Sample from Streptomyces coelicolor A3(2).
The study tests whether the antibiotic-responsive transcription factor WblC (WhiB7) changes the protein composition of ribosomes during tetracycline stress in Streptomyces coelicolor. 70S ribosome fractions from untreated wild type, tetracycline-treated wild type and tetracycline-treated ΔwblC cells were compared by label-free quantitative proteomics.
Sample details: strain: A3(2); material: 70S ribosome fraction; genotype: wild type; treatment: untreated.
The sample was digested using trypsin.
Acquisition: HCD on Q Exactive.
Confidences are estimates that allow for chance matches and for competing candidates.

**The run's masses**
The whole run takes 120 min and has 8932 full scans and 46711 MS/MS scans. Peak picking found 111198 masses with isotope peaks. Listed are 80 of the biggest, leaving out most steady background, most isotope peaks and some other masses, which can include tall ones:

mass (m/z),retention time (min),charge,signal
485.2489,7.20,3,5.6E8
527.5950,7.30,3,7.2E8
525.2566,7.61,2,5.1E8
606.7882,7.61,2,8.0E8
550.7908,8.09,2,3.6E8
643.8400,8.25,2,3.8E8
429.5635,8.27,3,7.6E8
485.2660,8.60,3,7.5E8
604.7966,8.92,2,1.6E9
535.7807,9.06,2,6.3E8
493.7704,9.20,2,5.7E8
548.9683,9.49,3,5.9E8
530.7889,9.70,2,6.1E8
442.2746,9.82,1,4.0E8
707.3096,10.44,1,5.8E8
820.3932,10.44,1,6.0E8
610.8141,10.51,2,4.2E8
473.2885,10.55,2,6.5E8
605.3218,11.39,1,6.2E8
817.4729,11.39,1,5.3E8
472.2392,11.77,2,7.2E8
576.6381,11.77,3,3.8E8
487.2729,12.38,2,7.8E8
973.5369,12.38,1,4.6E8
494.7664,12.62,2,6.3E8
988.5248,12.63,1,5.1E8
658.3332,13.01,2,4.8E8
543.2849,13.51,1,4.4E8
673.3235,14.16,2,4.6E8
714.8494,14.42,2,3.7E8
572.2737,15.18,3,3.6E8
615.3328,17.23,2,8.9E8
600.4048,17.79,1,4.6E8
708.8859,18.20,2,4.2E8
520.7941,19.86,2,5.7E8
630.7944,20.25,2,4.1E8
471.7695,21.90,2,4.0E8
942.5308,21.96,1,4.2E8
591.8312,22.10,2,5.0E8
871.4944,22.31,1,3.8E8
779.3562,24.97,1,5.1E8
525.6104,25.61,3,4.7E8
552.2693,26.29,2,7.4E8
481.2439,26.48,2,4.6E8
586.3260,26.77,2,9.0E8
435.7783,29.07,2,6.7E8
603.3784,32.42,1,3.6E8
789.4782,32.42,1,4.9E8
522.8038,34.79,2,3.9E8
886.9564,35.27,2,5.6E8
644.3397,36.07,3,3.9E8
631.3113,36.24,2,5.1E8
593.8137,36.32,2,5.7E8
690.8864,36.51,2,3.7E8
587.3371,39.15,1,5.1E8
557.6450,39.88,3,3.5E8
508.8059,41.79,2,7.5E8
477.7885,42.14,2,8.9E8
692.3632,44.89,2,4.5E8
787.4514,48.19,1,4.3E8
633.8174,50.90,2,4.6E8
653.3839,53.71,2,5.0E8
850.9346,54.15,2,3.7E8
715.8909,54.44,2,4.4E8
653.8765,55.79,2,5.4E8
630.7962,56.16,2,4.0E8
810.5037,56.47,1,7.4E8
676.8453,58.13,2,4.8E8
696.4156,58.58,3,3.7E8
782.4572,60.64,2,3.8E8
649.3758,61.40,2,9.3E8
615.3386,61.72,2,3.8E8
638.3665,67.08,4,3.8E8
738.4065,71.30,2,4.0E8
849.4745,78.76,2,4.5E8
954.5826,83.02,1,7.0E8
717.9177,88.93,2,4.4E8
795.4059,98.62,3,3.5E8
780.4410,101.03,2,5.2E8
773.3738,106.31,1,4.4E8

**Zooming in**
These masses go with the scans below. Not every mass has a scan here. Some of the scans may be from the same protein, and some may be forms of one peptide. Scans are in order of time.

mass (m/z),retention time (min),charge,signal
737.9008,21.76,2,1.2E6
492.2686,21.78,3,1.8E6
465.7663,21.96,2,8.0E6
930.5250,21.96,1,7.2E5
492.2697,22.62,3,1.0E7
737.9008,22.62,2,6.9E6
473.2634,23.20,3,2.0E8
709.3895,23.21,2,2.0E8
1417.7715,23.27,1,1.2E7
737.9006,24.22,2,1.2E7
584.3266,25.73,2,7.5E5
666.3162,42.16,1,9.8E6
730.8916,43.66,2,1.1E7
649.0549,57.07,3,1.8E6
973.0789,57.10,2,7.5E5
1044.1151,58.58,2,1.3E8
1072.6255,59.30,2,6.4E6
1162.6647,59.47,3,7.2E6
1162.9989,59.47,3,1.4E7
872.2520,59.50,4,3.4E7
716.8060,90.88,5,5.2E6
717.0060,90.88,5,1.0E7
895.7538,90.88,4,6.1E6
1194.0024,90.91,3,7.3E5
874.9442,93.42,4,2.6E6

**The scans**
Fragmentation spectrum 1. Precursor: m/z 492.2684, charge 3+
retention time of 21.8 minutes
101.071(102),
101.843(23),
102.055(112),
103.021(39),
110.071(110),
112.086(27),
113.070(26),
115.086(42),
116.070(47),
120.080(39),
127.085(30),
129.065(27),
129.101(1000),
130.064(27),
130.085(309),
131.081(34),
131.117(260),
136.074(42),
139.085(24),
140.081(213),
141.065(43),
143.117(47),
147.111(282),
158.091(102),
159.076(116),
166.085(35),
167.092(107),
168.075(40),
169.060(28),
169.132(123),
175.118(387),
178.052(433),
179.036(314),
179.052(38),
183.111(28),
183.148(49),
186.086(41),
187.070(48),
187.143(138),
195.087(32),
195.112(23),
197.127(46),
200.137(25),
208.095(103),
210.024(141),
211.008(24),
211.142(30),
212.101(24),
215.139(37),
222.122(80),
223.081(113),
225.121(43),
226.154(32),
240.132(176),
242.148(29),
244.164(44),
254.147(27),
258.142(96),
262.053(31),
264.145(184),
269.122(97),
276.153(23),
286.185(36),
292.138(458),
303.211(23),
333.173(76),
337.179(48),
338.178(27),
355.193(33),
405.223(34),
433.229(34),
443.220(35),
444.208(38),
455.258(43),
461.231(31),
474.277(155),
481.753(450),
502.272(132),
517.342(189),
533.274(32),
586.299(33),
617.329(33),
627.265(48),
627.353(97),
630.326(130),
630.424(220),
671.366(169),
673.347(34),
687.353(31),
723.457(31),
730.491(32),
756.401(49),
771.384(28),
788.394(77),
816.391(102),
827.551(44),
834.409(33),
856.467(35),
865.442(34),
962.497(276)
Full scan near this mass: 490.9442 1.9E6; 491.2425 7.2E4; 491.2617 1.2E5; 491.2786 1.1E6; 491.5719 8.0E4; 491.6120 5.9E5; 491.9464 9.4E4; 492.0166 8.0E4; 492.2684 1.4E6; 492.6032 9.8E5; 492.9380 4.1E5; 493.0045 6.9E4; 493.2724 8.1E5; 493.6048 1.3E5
Ion assignments: y1-H2O at 129.101, y8^2 at 481.753, y1-NH3 at 130.085, y1 at 147.111, y8 at 962.497, y6 at 671.366, int(IPH[Carbamidomethyl]P) at 502.272, int(PH[Carbamidomethyl]PIQ) at 630.326, immonium E at 102.055, immonium H at 110.071, y3^2 at 167.092, immonium Q at 101.071, y2-H2O at 258.142, y3 at 333.173, b2-NH3 at 225.121, y4-NH3 at 444.208, y4-H2O at 443.220, int(IPH[Carbamidomethyl]) at 405.223, y7 at 865.442, y7^2 at 433.229, y11^2 at 617.329, int(PH[Carbamidomethyl]PIQG) at 687.353, y4 at 461.231, b2 at 242.148, y2 at 276.153
Best candidate: IQGTIPH[Carbamidomethyl]PIQGEK, probability 0.90
Protein: Small ribosomal subunit protein uS5 (rpsE, P46790)

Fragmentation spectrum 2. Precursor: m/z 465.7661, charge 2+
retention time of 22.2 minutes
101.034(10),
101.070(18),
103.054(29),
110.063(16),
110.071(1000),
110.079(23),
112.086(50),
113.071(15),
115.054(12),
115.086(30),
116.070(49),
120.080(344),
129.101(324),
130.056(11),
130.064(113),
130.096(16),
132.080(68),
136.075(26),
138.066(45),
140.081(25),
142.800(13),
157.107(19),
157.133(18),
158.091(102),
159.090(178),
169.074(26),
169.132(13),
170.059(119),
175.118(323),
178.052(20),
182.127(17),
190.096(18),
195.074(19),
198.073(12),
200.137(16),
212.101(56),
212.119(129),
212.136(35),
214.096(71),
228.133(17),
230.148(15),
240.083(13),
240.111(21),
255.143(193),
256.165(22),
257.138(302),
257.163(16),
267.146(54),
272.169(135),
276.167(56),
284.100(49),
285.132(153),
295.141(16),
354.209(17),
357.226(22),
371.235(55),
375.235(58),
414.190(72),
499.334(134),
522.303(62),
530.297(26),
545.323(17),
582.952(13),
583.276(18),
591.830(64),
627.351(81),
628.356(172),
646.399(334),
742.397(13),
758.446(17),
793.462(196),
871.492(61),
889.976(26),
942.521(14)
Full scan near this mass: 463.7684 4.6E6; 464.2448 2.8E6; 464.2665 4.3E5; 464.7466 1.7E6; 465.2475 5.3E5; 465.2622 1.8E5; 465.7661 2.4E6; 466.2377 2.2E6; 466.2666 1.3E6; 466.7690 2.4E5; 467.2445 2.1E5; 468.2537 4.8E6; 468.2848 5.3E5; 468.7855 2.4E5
Ion assignments: immonium H at 110.071, immonium F at 120.080, y5 at 646.399, y1 at 175.118, a2 at 257.138, y6 at 793.462, y2-NH3 at 255.143, b2 at 285.132, y2 at 272.169, y4 at 499.334, y1-NH3 at 158.091, b3-H2O at 414.190, int(FFKV) at 522.303, int(FKV) at 375.235, int(FK) at 276.167, y3 at 371.235, int(FF-CO) at 267.146, immonium R-NH3 at 112.086, y1-H2O at 157.107, y3-NH3 at 354.209, int(FF) at 295.141
Best candidate: HFFKVPR, probability 0.99
Protein: Small ribosomal subunit protein uS5 (rpsE, P46790)

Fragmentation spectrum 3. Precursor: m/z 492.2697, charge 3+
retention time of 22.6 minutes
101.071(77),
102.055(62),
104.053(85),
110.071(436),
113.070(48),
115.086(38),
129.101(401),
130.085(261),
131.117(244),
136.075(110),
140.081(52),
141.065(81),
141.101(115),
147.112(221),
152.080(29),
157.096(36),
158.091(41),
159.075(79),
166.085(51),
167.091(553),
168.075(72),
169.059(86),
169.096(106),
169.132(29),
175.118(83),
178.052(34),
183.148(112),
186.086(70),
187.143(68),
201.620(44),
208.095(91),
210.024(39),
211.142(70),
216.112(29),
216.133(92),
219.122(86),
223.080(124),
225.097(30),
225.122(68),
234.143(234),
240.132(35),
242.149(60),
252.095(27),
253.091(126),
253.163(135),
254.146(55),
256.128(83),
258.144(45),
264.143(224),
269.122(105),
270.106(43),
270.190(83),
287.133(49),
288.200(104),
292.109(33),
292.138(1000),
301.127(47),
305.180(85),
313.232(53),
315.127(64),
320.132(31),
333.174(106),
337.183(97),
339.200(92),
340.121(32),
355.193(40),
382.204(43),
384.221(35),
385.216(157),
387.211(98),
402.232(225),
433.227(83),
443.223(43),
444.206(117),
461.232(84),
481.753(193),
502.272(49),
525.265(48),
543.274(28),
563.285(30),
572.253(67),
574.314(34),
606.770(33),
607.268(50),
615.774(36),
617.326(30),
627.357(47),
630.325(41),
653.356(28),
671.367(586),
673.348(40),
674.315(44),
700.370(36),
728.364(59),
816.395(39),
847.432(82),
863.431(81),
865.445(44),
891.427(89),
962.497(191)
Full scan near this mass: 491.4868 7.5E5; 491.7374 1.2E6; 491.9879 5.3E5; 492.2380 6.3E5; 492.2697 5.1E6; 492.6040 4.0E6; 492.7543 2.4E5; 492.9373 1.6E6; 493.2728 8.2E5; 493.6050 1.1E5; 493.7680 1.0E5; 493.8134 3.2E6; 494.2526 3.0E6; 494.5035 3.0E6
The same precursor as scan 1. Shared peaks include scan 1's y3^2, y4, y6, y7, y7^2, y8, y8^2 and y11^2.
Ion assignments: y6 at 671.367, y3^2 at 167.091, immonium H at 110.071, y1-H2O at 129.101, y1-NH3 at 130.085, y1 at 147.112, y8^2 at 481.753, y8 at 962.497, y4-NH3 at 444.206, y3 at 333.174, int(QGT-H2O) at 269.122, int(PIQ) at 339.200, y4 at 461.232, y7^2 at 433.227, y7-H2O at 847.432, immonium Q at 101.071, b2-NH3 at 225.122, int(QGE) at 315.127, immonium E at 102.055, b2 at 242.149, int(IPH[Carbamidomethyl]P) at 502.272, int(QGT) at 287.133, int(PIQGE) at 525.265, y2-H2O at 258.144, y7 at 865.445, y4-H2O at 443.223, b4-H2O at 382.204, y5 at 574.314, y11^2 at 617.326, y6-H2O at 653.356
Best candidate: IQGTIPH[Carbamidomethyl]PIQGEK, probability 0.90
Protein: Small ribosomal subunit protein uS5 (rpsE, P46790)

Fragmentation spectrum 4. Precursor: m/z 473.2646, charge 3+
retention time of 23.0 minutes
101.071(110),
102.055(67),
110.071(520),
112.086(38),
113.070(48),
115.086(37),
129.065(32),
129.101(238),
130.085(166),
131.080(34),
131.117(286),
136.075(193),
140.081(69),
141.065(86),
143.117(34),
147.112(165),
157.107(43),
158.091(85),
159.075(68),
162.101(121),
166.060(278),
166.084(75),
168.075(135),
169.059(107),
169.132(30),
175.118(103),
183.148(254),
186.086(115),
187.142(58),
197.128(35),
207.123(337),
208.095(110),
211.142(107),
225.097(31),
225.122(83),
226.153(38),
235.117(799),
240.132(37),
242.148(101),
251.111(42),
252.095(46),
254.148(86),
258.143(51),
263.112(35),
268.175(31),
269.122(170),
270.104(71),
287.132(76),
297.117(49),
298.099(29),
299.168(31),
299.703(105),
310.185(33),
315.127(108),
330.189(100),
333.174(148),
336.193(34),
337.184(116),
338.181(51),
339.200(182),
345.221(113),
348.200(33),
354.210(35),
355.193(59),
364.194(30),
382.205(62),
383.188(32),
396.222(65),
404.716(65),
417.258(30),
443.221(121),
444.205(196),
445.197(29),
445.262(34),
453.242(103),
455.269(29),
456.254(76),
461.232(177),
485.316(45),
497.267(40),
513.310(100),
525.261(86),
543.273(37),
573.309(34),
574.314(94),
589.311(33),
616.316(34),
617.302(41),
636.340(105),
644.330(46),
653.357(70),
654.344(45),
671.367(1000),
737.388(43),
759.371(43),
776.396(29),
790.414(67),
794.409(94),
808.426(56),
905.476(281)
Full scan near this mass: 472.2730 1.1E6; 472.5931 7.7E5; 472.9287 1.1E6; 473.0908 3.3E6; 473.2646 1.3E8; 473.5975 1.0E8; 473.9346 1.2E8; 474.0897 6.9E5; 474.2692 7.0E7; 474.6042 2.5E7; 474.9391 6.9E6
Relative to scan 1, this peptide measures about 57.01 Da lighter. Recurring here: scan 1's b2, y1, y3, y4 and y6. Moved by the same mass, divided by the ion's charge: that scan's y7 to 808.426, y7^2 to 404.716, y8 to 905.476, y8^2 to 453.242.
Ion assignments: y6 at 671.367, immonium H at 110.071, y8 at 905.476, y1-H2O at 129.101, y4-NH3 at 444.205, int(PIQ) at 339.200, y4 at 461.232, int(QGT-H2O) at 269.122, y1-NH3 at 130.085, y1 at 147.112, y3 at 333.174, y4-H2O at 443.221, immonium Q at 101.071, int(QGE) at 315.127, b12^2 at 636.340, y8^2 at 453.242, b2 at 242.148, y5 at 574.314, int(PIQGE) at 525.261, b2-NH3 at 225.122, int(QGT) at 287.132, y6-H2O at 653.357, immonium E at 102.055, y7-H2O at 790.414, y7^2 at 404.716, int(PIQG) at 396.222, b4-H2O at 382.205, y7 at 808.426, y2-H2O at 258.143, int(QGE-H2O) at 297.117, y12-NH3^2 at 644.330, y6-NH3 at 654.344, int(PHPIQ) at 573.309, int(IPH) at 348.200, b4-NH3 at 383.188, b3 at 299.168
Best candidate: IQGTIPHPIQGEK, probability 0.99
Protein: Small ribosomal subunit protein uS5 (rpsE, P46790)
Probably mixed in: RKVEIGTYQGLR [z=3] - y1 at 175.118, y3 at 345.221, b4 at 513.310, y6 at 737.388, y7 at 794.409

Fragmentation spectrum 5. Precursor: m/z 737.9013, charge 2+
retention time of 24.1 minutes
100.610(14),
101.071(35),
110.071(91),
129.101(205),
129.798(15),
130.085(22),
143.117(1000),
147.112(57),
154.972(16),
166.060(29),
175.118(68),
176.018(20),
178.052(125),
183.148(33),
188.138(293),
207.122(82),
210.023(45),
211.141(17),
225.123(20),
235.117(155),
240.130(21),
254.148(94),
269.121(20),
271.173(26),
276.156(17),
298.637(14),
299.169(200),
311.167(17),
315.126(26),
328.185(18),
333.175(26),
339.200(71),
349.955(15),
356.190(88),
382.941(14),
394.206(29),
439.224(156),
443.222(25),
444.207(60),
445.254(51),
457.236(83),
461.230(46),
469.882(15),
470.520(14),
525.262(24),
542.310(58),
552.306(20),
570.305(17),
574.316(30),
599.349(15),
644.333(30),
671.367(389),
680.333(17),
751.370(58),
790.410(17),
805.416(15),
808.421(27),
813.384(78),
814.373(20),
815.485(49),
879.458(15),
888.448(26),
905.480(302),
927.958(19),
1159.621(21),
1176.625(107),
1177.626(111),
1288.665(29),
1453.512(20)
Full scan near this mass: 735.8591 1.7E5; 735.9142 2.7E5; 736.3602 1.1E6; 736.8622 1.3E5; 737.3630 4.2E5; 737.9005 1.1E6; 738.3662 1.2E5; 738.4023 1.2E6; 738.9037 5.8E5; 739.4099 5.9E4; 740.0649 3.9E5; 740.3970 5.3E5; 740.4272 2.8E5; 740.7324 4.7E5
Same neutral mass as scan 3, in a different charge state, but 2 min later. A modification may sit on another residue here, which would move the fragments between the two sites. Shared peaks include that scan's y1, y3, y4, y5 and y6.
Ion assignments: a1 at 143.117, y6 at 671.367, y8 at 905.480, y1-H2O at 129.101, b2 at 299.169, b4-H2O at 439.224, int(PH) at 235.117, y11 iso1 at 1177.626, y11 at 1176.625, immonium H at 110.071, b3 at 356.190, b4 at 457.236, int(PH-CO) at 207.122, int(PIQ) at 339.200, y4-NH3 at 444.207, y1 at 147.112, int(IPHP) at 445.254, y4 at 461.230, immonium Q at 101.071, int(IP-CO) at 183.148, y12-NH3^2 at 644.333, y5 at 574.316, b7-NH3^2 at 394.206, y7 at 808.421, y3 at 333.175, y8-NH3 at 888.448, int(QGE) at 315.126, a2 at 271.173, y4-H2O at 443.222, int(PIQGE) at 525.262, y1-NH3 at 130.085, b5-H2O at 552.306, int(IP) at 211.141, y7-H2O at 790.410, y2 at 276.156
Best candidate: [Carbamidomethyl]-IQGTIPHPIQGEK, probability 0.75
Protein: Small ribosomal subunit protein uS5 (rpsE, P46790), if the peptide is right

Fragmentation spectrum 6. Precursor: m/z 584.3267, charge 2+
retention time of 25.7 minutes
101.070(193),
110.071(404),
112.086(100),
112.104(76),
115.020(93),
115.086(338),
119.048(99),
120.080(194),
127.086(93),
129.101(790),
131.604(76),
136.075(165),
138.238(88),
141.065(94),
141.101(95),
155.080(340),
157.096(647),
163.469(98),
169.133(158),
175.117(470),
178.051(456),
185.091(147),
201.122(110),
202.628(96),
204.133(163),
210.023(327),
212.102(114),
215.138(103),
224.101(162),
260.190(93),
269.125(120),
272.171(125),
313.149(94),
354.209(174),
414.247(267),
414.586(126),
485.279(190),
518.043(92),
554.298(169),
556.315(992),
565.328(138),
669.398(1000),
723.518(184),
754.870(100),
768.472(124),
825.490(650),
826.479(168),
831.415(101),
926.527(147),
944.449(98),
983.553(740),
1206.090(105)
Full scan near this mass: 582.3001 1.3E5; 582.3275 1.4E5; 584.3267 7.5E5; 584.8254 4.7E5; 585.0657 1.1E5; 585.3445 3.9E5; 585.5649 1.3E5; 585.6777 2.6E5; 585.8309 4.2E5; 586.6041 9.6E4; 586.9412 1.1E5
Ion assignments: y7 at 669.398, y6 at 556.315, y11 at 983.553, y9 at 825.490, a2 at 157.096, y1 at 175.117, int(PG) at 155.080, y5 at 485.279, y3-NH3 at 354.209, b3-H2O at 224.101, y10 at 926.527, b2 at 185.091, y8 at 768.472, int(GGP) at 212.102, immonium R-NH3 at 112.086, int(PGTG) at 313.149, int(PG-CO) at 127.086
Best candidate: SPGTGVIAGGPVR, probability 0.99
Protein: Small ribosomal subunit protein uS5 (rpsE, P46790)

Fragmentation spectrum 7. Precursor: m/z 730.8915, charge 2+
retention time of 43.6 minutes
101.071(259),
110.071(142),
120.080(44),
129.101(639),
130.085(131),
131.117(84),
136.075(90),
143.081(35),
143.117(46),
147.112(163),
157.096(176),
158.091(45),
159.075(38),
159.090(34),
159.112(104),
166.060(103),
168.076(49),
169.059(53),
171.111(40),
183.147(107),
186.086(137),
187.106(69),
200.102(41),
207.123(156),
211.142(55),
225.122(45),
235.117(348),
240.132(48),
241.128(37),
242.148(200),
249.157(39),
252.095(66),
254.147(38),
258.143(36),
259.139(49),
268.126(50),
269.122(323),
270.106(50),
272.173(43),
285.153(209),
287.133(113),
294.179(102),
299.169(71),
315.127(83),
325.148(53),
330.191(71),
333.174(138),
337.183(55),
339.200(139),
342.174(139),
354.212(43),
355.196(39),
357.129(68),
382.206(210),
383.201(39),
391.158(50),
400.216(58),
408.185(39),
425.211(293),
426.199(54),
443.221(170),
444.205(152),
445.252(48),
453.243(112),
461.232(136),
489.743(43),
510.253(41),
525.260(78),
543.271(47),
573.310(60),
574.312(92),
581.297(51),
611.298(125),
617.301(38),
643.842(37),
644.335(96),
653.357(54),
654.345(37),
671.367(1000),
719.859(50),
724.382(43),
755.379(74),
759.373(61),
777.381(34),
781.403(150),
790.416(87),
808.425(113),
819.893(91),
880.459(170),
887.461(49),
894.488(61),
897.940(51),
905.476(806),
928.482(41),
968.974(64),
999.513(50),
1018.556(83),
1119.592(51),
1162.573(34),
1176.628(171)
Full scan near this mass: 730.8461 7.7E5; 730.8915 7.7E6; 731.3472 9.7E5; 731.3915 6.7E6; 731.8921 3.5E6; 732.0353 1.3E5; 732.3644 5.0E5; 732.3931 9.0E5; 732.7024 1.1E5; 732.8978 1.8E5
Against scan 1, the neutral mass is about 14.01 Da lighter. The peaks in common include that scan's y1, y3, y4 and y6.
Ion assignments: y6 at 671.367, y8 at 905.476, a1 at 129.101, int(PH) at 235.117, int(QGT-H2O) at 269.122, b4-H2O at 425.211, immonium Q at 101.071, b2 at 285.153, int(IQ) at 242.148, b1 at 157.096, y11 at 1176.628, b4 at 443.221, y1 at 147.112, int(PH-CO) at 207.123, y4-NH3 at 444.205, immonium H at 110.071, int(PIQ) at 339.200, b3 at 342.174, y3 at 333.174, int(QG) at 186.086, y4 at 461.232, y1-NH3 at 130.085, y7 at 808.425, int(QGT) at 287.133, y8^2 at 453.243, int(IP-CO) at 183.147, y12-NH3^2 at 644.335, y5 at 574.312, b7 at 790.416, int(QGE) at 315.127, y9 at 1018.556, int(PIQGE) at 525.260, int(IQG) at 299.169, int(PHPIQ) at 573.310, int(QGTI) at 400.216, int(IP) at 211.142, b4-NH3 at 426.199, b6 at 653.357, b3-NH3 at 325.148, b2-NH3 at 268.126, b8 at 887.461, int(IPHP) at 445.252, int(QG-CO) at 158.091, int(GT) at 159.075, y12-H2O^2 at 643.842, y6-NH3 at 654.345, y2-H2O at 258.143
Best candidate: [Carbamyl]-IQGTIPHPIQGEK, probability 0.90
Protein: Small ribosomal subunit protein uS5 (rpsE, P46790)

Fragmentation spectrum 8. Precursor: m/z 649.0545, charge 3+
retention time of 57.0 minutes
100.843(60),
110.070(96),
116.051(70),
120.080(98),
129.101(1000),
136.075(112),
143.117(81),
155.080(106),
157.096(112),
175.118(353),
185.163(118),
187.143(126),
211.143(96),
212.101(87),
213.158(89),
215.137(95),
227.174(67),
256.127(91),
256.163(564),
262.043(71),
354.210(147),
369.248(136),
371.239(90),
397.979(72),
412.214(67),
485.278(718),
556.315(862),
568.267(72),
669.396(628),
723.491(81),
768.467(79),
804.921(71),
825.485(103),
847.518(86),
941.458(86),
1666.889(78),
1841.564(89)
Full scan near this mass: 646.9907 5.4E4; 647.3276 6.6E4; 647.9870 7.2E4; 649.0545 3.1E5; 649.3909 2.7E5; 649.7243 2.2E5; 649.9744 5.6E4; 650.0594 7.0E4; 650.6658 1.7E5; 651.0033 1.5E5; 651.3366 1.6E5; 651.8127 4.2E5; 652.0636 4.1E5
Compared with scan 6, this peptide measures about 777.50 Da heavier. The peaks in common include scan 6's y1, y5, y6, y7, y8 and y9.
Ion assignments: a2 at 129.101, y6 at 556.315, y5 at 485.278, y7 at 669.396, b3 at 256.163, y1 at 175.118, y3-NH3 at 354.210, b4 at 369.248, int(VL-CO) at 185.163, b2 at 157.096, int(PG) at 155.080, y9 at 825.485, int(PAS) at 256.127, y3 at 371.239, int(VL) at 213.158, int(GGP) at 212.101, b9-H2O at 847.518, y8 at 768.467, int(PGTGV) at 412.214, int(LL) at 227.174
Best candidate: GVVLLKPASPGTGVIAGGPVR, probability 0.99
Protein: Small ribosomal subunit protein uS5 (rpsE, P46790)

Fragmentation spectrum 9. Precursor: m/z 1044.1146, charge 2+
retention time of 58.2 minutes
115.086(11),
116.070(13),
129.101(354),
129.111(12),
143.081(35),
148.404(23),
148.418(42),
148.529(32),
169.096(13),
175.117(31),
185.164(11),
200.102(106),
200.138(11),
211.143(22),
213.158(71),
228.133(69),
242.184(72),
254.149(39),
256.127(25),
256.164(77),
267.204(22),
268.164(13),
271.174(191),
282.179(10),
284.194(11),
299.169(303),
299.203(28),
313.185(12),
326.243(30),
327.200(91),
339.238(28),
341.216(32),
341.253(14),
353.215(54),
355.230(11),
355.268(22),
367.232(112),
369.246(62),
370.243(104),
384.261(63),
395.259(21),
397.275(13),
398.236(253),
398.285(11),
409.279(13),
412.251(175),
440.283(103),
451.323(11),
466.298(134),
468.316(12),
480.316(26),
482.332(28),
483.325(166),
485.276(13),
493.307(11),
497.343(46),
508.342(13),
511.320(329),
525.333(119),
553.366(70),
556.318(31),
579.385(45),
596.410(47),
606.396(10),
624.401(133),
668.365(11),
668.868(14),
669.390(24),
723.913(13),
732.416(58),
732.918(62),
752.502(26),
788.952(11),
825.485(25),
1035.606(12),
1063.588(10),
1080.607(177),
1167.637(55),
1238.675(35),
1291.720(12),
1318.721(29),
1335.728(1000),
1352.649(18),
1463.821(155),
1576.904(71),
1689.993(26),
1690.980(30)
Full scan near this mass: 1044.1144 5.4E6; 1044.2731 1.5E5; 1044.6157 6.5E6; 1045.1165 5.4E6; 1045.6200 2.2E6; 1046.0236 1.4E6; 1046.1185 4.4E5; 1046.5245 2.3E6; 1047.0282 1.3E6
Against scan 8, this peptide measures about 142.07 Da heavier. Shared peaks include that scan's y1, y5, y6 and y9. Moved by the same mass: that scan's b2 to 299.169 (b4 here), b3 to 398.236 (b5 here), b4 to 511.320 (b6 here).
Ion assignments: y15 at 1335.728, b6 at 511.320, b4 at 299.169, b5 at 398.236, a4 at 271.174, y12 at 1080.607, a6 at 483.325, y16 at 1463.821, b7 at 624.401, b3 at 200.102, a5 at 370.243, int(AGVV) at 327.200, int(GVV) at 256.164, int(LK) at 242.184, y17 at 1576.904, int(VL) at 213.158, int(AGV) at 228.133, int(GVVL) at 369.246, y16^2 iso1 at 732.918, y16^2 at 732.416, y13 at 1167.637, a7 at 596.410, int(GPV) at 254.149, b2 at 143.081, y14 at 1238.675, int(GVIA) at 341.216, y1 at 175.117, y6 at 556.318, int(VLL) at 326.243, int(LKP) at 339.238, y18 at 1689.993, b8 at 752.502, int(PAS) at 256.127, y9 at 825.485, int(LLK) at 355.268, y15^2 iso1 at 668.868, int(PA) at 169.096, y5 at 485.276, precursor-NH3^2 at 1035.606, immonium R at 129.111, y17^2 at 788.952, y15^2 at 668.365, a2 at 115.086, int(VL-CO) at 185.164, b6-H2O at 493.307, int(VIA) at 284.194, b7-H2O at 606.396, y12-NH3 at 1063.588
Best candidate: AAGVVLLKPASPGTGVIAGGPVR, probability 0.99
Protein: Small ribosomal subunit protein uS5 (rpsE, P46790)

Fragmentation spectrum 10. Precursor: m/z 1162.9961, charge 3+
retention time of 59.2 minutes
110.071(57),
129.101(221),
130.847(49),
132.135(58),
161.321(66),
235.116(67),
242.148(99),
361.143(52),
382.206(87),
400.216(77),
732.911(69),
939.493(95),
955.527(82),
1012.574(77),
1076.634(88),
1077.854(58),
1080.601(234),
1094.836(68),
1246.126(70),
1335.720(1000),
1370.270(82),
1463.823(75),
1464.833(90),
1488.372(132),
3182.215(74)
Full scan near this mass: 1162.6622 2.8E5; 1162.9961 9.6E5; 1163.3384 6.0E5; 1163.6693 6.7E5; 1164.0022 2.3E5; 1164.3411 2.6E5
Ion assignments: y15 at 1335.720, y12 at 1080.601, b2 at 242.148, y16 iso1 at 1464.833, b4-H2O at 382.206, b19^2 at 955.527, y29^2 at 1370.270, b4 at 400.216, y16 at 1463.823, int(PH) at 235.116, immonium H at 110.071
Best candidate: IQGTIPHPIQGEKAAGVVLLKPASPGTGVIAGGPVR picked at isotope +1, probability 0.60
Protein: Small ribosomal subunit protein uS5 (rpsE, P46790), if the peptide is right

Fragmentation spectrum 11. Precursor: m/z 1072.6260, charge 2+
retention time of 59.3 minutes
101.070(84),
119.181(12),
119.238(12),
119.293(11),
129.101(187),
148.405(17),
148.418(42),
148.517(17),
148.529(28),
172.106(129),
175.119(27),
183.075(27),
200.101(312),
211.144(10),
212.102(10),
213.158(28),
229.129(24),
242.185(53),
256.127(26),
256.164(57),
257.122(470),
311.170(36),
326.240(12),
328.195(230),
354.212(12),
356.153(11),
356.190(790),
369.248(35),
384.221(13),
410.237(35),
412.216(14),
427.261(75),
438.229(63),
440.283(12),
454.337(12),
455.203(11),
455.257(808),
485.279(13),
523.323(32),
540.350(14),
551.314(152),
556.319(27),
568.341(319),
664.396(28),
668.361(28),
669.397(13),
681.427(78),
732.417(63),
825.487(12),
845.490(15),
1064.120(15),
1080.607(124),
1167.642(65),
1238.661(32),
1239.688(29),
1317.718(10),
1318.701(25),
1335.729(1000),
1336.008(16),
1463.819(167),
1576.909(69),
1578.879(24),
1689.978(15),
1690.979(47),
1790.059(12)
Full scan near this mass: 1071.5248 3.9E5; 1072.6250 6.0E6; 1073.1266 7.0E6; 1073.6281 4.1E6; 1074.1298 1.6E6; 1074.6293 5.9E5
Compared with scan 9, the neutral mass is about 57.02 Da heavier. The peaks in common include that scan's y13, y14, y15, y15^2, y16, y16^2, y17 and y18. Moved by the same mass: that scan's b2 to 200.101, b3 to 257.122, b4 to 356.190, b5 to 455.257, b6 to 568.341.
Ion assignments: y15 at 1335.729, b5 at 455.257, b4 at 356.190, b3 at 257.122, b6 at 568.341, b2 at 200.101, a4 at 328.195, y16 at 1463.819, a2 at 172.106, y12 at 1080.607, a1 at 101.070, b7 at 681.427, a5 at 427.261, y17 at 1576.909, y13 at 1167.642, y16^2 at 732.417, int(GVV) at 256.164, int(LK) at 242.185, int(GGPV) at 311.170, int(GVVL) at 369.248, y14 at 1238.661, int(VL) at 213.158, y15^2 at 668.361, y1 at 175.119, y6 at 556.319, int(PAS) at 256.127, y15-NH3 at 1318.701, a3 at 229.129, y18^2 at 845.490, y18 at 1689.978, precursor-NH3^2 at 1064.120, int(PGTGV) at 412.216, y7 at 669.397, y5 at 485.279, int(KPAS) at 384.221, y3-NH3 at 354.212, int(VLL) at 326.240, y9 at 825.487, int(VLLK) at 454.337, y15-H2O at 1317.718, int(GGP) at 212.102
Best candidate: [Carbamidomethyl]-AAGVVLLKPASPGTGVIAGGPVR, probability 0.75
Protein: Small ribosomal subunit protein uS5 (rpsE, P46790), if the peptide is right

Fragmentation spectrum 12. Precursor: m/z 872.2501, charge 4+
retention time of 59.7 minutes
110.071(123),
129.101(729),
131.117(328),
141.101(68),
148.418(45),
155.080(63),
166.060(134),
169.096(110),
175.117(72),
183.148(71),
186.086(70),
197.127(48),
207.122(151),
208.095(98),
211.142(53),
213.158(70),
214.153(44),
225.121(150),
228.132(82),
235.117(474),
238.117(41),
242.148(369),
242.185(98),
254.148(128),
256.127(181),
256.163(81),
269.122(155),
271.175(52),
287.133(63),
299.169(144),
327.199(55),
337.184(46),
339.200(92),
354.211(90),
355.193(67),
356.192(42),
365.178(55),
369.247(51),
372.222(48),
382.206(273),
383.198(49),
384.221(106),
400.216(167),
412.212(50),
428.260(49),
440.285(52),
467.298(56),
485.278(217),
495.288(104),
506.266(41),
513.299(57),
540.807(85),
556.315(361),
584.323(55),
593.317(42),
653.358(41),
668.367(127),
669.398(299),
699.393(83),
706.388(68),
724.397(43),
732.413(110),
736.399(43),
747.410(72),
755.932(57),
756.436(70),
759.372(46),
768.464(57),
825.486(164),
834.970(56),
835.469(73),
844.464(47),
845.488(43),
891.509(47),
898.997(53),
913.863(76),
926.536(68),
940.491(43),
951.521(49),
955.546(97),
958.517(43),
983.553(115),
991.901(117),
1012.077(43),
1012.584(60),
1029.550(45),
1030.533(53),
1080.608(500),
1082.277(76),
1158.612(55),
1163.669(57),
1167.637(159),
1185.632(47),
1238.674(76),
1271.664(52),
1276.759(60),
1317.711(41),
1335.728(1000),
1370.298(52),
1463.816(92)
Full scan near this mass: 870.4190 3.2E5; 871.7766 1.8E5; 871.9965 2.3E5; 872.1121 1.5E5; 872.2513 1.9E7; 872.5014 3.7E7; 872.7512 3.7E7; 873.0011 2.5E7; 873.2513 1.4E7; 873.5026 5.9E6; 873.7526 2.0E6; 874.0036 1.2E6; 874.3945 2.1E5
Against scan 9, this peptide measures about 1398.76 Da heavier. Recurring here: scan 9's y9, y12, y13, y14, y15, y15^2, y16 and y16^2.
Ion assignments: y15 at 1335.728, y12 at 1080.608, int(PH) at 235.117, b2 at 242.148, y6 at 556.315, y7 at 669.398, b4-H2O at 382.206, y5 at 485.278, int(PAS) at 256.127, b4 at 400.216, y9 at 825.486, y13 at 1167.637, int(QGT-H2O) at 269.122, int(PH-CO) at 207.122, b2-NH3 at 225.121, b3 at 299.169, int(GPV) at 254.148, y15^2 at 668.367, immonium H at 110.071, y31^3 at 991.901, y11 at 983.553, int(PA) at 169.096, y16^2 at 732.413, int(KPAS) at 384.221, b5-H2O at 495.288, int(LK) at 242.185, b19^2 at 955.546, y16 at 1463.816, int(PIQ) at 339.200, y3-NH3 at 354.211, y12^2 at 540.807, int(AGV) at 228.132, int(GVV) at 256.163, y14 at 1238.674, y34^3 at 1082.277, y29^3 at 913.863, y1 at 175.117, b7 at 747.410, int(IP-CO) at 183.148, int(QG) at 186.086, int(VL) at 213.158, int(PA-CO) at 141.101, y10 at 926.536, int(PG) at 155.080, int(QGT) at 287.133, b20^2 iso1 at 1012.584, y8 at 768.464, b5 at 513.299, y25-H2O^2 at 1163.669, y13^2 at 584.323, int(AGVV) at 327.199, b18^2 at 898.997, int(IP) at 211.142, y29^2 at 1370.298, b12 at 1271.664, a3 at 271.175, int(GVVL) at 369.247, y4 at 428.260, int(PV) at 197.127, a4 at 372.222, b8 at 844.464, a2 at 214.153, b20^2 at 1012.077, int(PAS-H2O) at 238.117, int(PIQGEK) at 653.358, y15-H2O at 1317.711
Best candidate: IQGTIPHPIQGEKAAGVVLLKPASPGTGVIAGGPVR, probability 0.99
Protein: Small ribosomal subunit protein uS5 (rpsE, P46790)

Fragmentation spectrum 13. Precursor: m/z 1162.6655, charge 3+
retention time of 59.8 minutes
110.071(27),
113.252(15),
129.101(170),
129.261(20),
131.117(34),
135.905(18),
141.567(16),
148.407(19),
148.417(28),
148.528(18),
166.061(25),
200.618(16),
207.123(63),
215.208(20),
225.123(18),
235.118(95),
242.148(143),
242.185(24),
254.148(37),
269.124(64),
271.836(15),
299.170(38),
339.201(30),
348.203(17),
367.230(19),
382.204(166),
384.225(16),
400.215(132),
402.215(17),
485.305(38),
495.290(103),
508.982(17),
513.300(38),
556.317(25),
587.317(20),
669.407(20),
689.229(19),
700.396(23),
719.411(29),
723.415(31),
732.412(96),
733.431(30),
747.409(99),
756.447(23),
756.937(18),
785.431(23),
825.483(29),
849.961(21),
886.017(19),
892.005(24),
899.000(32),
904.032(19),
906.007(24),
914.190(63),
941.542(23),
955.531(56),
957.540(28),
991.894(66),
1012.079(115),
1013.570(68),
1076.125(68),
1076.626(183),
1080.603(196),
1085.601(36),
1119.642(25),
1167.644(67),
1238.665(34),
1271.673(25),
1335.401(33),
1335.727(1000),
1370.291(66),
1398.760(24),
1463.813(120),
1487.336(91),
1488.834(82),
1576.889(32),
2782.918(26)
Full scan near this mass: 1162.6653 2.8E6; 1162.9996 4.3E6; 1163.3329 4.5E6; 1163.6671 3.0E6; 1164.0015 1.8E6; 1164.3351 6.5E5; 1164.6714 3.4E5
The same neutral mass as scan 12, in a different charge state and at about the same time. The peaks in common include that scan's y9, y12, y13, y14, y15, y16, y16^2 and y29^2.
Ion assignments: y15 at 1335.727, y12 at 1080.603, b4-H2O at 382.204, b2 at 242.148, b4 at 400.215, y16 at 1463.813, b20^2 at 1012.079, b5-H2O at 495.290, b7 at 747.409, y16^2 at 732.412, int(PH) at 235.118, y31^2 at 1487.336, b21^2 at 1076.125, y13 at 1167.644, y29^2 at 1370.291, int(PH-CO) at 207.123, b19^2 at 955.531, b3 at 299.170, b5 at 513.300, a5 at 485.305, int(GPV) at 254.148, b10 at 1085.601, y14 at 1238.665, b18^2 at 899.000, y17 at 1576.889, y16-H2O^2 at 723.415, int(PIQ) at 339.201, y9 at 825.483, a7 at 719.411, b9 at 957.540, immonium H at 110.071, b12 at 1271.673, y6 at 556.317, int(LK) at 242.185, b13^2 at 700.396, y7 at 669.407, y19-H2O^2 at 886.017, b2-NH3 at 225.123, int(IPH) at 348.203
Best candidate: IQGTIPHPIQGEKAAGVVLLKPASPGTGVIAGGPVR, probability 0.99
Protein: Small ribosomal subunit protein uS5 (rpsE, P46790)

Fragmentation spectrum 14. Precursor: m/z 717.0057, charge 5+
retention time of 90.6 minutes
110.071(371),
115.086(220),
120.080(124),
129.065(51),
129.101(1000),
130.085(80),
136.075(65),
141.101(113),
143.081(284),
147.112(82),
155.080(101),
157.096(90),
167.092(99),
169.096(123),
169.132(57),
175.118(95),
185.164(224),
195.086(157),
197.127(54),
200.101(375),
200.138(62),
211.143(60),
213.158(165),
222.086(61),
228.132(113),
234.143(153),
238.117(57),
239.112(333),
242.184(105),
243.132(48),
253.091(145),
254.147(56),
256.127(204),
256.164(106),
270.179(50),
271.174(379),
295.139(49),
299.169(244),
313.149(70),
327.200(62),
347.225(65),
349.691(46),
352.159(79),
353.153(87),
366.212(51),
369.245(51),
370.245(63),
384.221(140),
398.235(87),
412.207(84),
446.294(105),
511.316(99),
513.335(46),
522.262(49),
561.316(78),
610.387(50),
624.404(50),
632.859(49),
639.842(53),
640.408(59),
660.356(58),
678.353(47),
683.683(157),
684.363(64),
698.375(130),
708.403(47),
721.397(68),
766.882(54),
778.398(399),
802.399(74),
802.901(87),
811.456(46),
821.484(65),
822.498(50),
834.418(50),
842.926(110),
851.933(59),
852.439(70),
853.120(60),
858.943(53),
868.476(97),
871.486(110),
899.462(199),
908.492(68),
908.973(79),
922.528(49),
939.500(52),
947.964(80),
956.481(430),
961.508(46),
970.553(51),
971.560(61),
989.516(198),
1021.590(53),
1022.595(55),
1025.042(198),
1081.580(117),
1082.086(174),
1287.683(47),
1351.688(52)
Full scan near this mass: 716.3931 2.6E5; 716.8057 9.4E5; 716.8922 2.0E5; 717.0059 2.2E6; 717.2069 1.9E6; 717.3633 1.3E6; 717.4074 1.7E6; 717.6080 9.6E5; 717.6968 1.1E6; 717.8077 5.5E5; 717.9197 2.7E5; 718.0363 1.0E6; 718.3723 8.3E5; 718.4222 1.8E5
Ion assignments: y1-H2O at 129.101, a4 at 271.174, b3 at 200.101, immonium H at 110.071, b2 at 143.081, b4 at 299.169, a2 at 115.086, int(PAS) at 256.127, y20^2 at 1025.042, y19^2 at 989.516, y21^2 iso1 at 1082.086, y20^3 at 683.683, y2 at 234.143, int(KPAS) at 384.221, y6 at 698.375, y21^2 at 1081.580, int(AGV) at 228.132, int(GVV) at 256.164, y4 at 446.294, b6 at 511.316, y8 at 868.476, b5 at 398.235, y1 at 147.112, y1-NH3 at 130.085, int(HDV) at 352.159, y5 at 561.316, int(ASPG) at 313.149, y21^3 at 721.397, y3 at 347.225, b19-H2O^2 at 821.484, int(AGVV) at 327.200, int(PAS-H2O) at 238.117, int(GPV) at 254.147, y9 at 939.500, int(GVVL) at 369.245, b7 at 624.404, int(GVI) at 270.179, y6^2 at 349.691, y7 at 811.456
Best candidate: AAGVVLLKPASPGTGVIAGGPVRAVLEC[Carbamidomethyl]AGIHDVLSK picked at isotope +1, probability 0.90
Protein: Small ribosomal subunit protein uS5 (rpsE, P46790)

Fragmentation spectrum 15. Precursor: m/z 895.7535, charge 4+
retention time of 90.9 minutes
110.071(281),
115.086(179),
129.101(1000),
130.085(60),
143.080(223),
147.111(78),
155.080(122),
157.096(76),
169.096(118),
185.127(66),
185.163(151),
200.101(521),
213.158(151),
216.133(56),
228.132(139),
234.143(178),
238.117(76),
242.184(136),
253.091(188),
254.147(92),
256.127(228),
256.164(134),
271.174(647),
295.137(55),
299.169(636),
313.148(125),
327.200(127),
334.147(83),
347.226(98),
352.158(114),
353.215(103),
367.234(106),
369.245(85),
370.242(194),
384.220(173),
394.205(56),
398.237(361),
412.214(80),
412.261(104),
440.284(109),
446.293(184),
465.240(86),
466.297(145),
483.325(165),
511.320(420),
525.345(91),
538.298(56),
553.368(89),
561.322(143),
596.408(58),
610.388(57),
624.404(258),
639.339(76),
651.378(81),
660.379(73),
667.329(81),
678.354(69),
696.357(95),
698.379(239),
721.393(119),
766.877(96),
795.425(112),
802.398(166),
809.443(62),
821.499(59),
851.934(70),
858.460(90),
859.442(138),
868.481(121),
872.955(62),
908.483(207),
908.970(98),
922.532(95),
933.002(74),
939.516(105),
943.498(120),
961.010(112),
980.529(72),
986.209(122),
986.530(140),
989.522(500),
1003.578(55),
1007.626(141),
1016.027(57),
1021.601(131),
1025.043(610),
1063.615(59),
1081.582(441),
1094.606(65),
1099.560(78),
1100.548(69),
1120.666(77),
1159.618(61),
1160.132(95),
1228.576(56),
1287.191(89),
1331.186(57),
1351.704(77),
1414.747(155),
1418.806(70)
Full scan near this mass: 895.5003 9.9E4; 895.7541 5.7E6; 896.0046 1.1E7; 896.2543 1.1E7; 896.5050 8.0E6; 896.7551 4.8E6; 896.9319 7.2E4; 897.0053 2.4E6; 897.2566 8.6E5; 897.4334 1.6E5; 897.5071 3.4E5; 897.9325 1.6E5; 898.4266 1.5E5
Compared with scan 9, the neutral mass is about 1492.77 Da heavier. The peaks in common include that scan's b2, b3, b4, b5, b6 and b7. Moved by the same mass, divided by the ion's charge: that scan's y15^2 to 1414.747 (y29^2 here).
Ion assignments: y1-H2O at 129.101, a4 at 271.174, b4 at 299.169, y20^2 at 1025.043, b3 at 200.101, y19^2 at 989.522, y21^2 at 1081.582, b6 at 511.320, b5 at 398.237, immonium H at 110.071, b7 at 624.404, y6 at 698.379, int(PAS) at 256.127, b2 at 143.080, a5 at 370.242, int(HD) at 253.091, y4 at 446.293, a2 at 115.086, y2 at 234.143, int(KPAS) at 384.220, a6 at 483.325, y29^2 at 1414.747, int(VL) at 213.158, int(VL-CO) at 185.163, y5 at 561.322, b11 at 1007.626, int(AGV) at 228.132, int(LK) at 242.184, int(GVV) at 256.164, int(AGVV) at 327.200, int(ASPG) at 313.148, int(PG) at 155.080, y30^3 at 986.209, y8 at 868.481, y29^3 at 943.498, y21^3 at 721.393, int(PA) at 169.096, int(HDV) at 352.158, y18^2 at 961.010, y9 at 939.516, y3 at 347.226, int(GPV) at 254.147, y26^3 at 858.460, y26^2 at 1287.191, int(IHDV) at 465.240, int(GVVL) at 369.245, b15-H2O^2 at 651.378, int(PGTGV) at 412.214, y10 at 1099.560, y1 at 147.111, int(PAS-H2O) at 238.117, int(GV) at 157.096, b15^2 at 660.379, y19-H2O^2 at 980.529, int(IA) at 185.127, y33^3 at 1094.606, y23^2 at 1159.618, y1-NH3 at 130.085, a7 at 596.408, y20-H2O^2 at 1016.027, y11 at 1228.576, y2-H2O at 216.133
Best candidate: AAGVVLLKPASPGTGVIAGGPVRAVLEC[Carbamidomethyl]AGIHDVLSK, probability 0.99
Protein: Small ribosomal subunit protein uS5 (rpsE, P46790)

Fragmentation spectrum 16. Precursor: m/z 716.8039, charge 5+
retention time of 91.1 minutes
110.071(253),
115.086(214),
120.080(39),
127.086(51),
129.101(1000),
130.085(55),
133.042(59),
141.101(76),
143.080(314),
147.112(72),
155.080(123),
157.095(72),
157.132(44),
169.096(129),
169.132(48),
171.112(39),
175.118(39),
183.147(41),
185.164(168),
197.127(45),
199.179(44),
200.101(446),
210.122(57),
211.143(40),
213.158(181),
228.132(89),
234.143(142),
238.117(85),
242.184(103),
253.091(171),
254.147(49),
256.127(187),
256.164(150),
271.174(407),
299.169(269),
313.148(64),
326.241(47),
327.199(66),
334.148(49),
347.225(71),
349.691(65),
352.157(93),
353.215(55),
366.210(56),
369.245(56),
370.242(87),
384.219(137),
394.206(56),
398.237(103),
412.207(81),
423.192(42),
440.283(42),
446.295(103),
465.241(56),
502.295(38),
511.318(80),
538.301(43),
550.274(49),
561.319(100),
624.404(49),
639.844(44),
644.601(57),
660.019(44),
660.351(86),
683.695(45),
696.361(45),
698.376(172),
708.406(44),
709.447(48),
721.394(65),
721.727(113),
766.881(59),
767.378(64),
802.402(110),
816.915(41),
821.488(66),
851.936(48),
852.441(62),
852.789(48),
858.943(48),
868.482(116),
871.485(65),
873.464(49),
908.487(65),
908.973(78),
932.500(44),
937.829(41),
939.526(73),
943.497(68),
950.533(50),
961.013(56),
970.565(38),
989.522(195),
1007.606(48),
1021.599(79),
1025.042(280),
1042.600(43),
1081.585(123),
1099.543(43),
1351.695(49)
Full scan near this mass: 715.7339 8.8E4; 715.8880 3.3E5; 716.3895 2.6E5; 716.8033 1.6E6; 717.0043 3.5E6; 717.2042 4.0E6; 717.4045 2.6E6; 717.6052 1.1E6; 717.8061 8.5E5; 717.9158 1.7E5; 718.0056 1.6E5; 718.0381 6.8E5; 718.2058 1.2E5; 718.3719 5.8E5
Same neutral mass as scan 15, in a different charge state and at about the same time. Shared peaks include that scan's y9, y10, y18^2, y19^2, y20^2, y21^2, y21^3 and y29^3.
Ion assignments: y1-H2O at 129.101, b3 at 200.101, a4 at 271.174, b2 at 143.080, y20^2 at 1025.042, b4 at 299.169, immonium H at 110.071, a2 at 115.086, y19^2 at 989.522, int(PAS) at 256.127, y6 at 698.376, int(GVV) at 256.164, y2 at 234.143, int(KPAS) at 384.219, y21^2 at 1081.585, y8 at 868.482, y21^3 iso1 at 721.727, y4 at 446.295, b5 at 398.237, y5 at 561.319, int(HDV) at 352.157, int(AGV) at 228.132, a5 at 370.242, y19^3 iso1 at 660.351, int(PAS-H2O) at 238.117, b6 at 511.318, y9 at 939.526, y1 at 147.112, y3 at 347.225, y29^3 at 943.497, b19-H2O^2 at 821.488, int(AGVV) at 327.199, y21^3 at 721.394, y6^2 at 349.691, int(ASPG) at 313.148, immonium C(cam) at 133.042, int(IHDV) at 465.241, y18^2 at 961.013, int(GVVL) at 369.245, y1-NH3 at 130.085, int(GPV) at 254.147, b7 at 624.404, y10^2 at 550.274, b11 at 1007.606, int(VLL) at 326.241, y20^3 at 683.695, y17^2 at 932.500, y19^3 at 660.019, y10 at 1099.543, int(GIHD) at 423.192
Best candidate: AAGVVLLKPASPGTGVIAGGPVRAVLEC[Carbamidomethyl]AGIHDVLSK, probability 0.99
Protein: Small ribosomal subunit protein uS5 (rpsE, P46790)

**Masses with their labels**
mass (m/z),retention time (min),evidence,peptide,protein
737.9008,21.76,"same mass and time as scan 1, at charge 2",IQGTIPH[Carbamidomethyl]PIQGEK,rpsE
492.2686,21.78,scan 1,IQGTIPH[Carbamidomethyl]PIQGEK,rpsE
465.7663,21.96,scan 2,HFFKVPR,rpsE
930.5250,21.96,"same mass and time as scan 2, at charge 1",HFFKVPR,rpsE
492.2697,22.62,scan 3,IQGTIPH[Carbamidomethyl]PIQGEK,rpsE
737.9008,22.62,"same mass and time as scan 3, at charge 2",IQGTIPH[Carbamidomethyl]PIQGEK,rpsE
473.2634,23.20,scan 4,IQGTIPHPIQGEK,rpsE
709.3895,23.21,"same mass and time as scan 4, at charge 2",IQGTIPHPIQGEK,rpsE
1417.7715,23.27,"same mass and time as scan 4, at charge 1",IQGTIPHPIQGEK,rpsE
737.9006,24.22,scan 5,[Carbamidomethyl]-IQGTIPHPIQGEK (uncertain),"rpsE, if the peptide is right"
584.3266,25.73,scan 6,SPGTGVIAGGPVR,rpsE
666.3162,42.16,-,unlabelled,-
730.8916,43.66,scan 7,[Carbamyl]-IQGTIPHPIQGEK,rpsE
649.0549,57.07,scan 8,GVVLLKPASPGTGVIAGGPVR,rpsE
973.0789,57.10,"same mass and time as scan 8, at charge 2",GVVLLKPASPGTGVIAGGPVR,rpsE
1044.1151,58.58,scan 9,AAGVVLLKPASPGTGVIAGGPVR,rpsE
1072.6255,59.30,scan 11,[Carbamidomethyl]-AAGVVLLKPASPGTGVIAGGPVR (uncertain),"rpsE, if the peptide is right"
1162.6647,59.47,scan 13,IQGTIPHPIQGEKAAGVVLLKPASPGTGVIAGGPVR,rpsE
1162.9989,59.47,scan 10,IQGTIPHPIQGEKAAGVVLLKPASPGTGVIAGGPVR picked at isotope +1 (uncertain),"rpsE, if the peptide is right"
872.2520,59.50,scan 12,IQGTIPHPIQGEKAAGVVLLKPASPGTGVIAGGPVR,rpsE
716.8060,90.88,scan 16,AAGVVLLKPASPGTGVIAGGPVRAVLEC[Carbamidomethyl]AGIHDVLSK,rpsE
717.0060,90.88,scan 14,AAGVVLLKPASPGTGVIAGGPVRAVLEC[Carbamidomethyl]AGIHDVLSK picked at isotope +1,rpsE
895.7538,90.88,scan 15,AAGVVLLKPASPGTGVIAGGPVRAVLEC[Carbamidomethyl]AGIHDVLSK,rpsE
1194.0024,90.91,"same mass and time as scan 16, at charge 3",AAGVVLLKPASPGTGVIAGGPVRAVLEC[Carbamidomethyl]AGIHDVLSK,rpsE
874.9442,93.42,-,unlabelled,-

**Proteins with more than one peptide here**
- Scans 1, 2, 3, 4, 6, 7, 8, 9, 12, 13, 14, 15 and 16: 7 peptides of Small ribosomal subunit protein uS5 (rpsE, P46790). These scans cover residues 93-149 of its 201 residues. Scans 5, 10 and 11 may belong here too.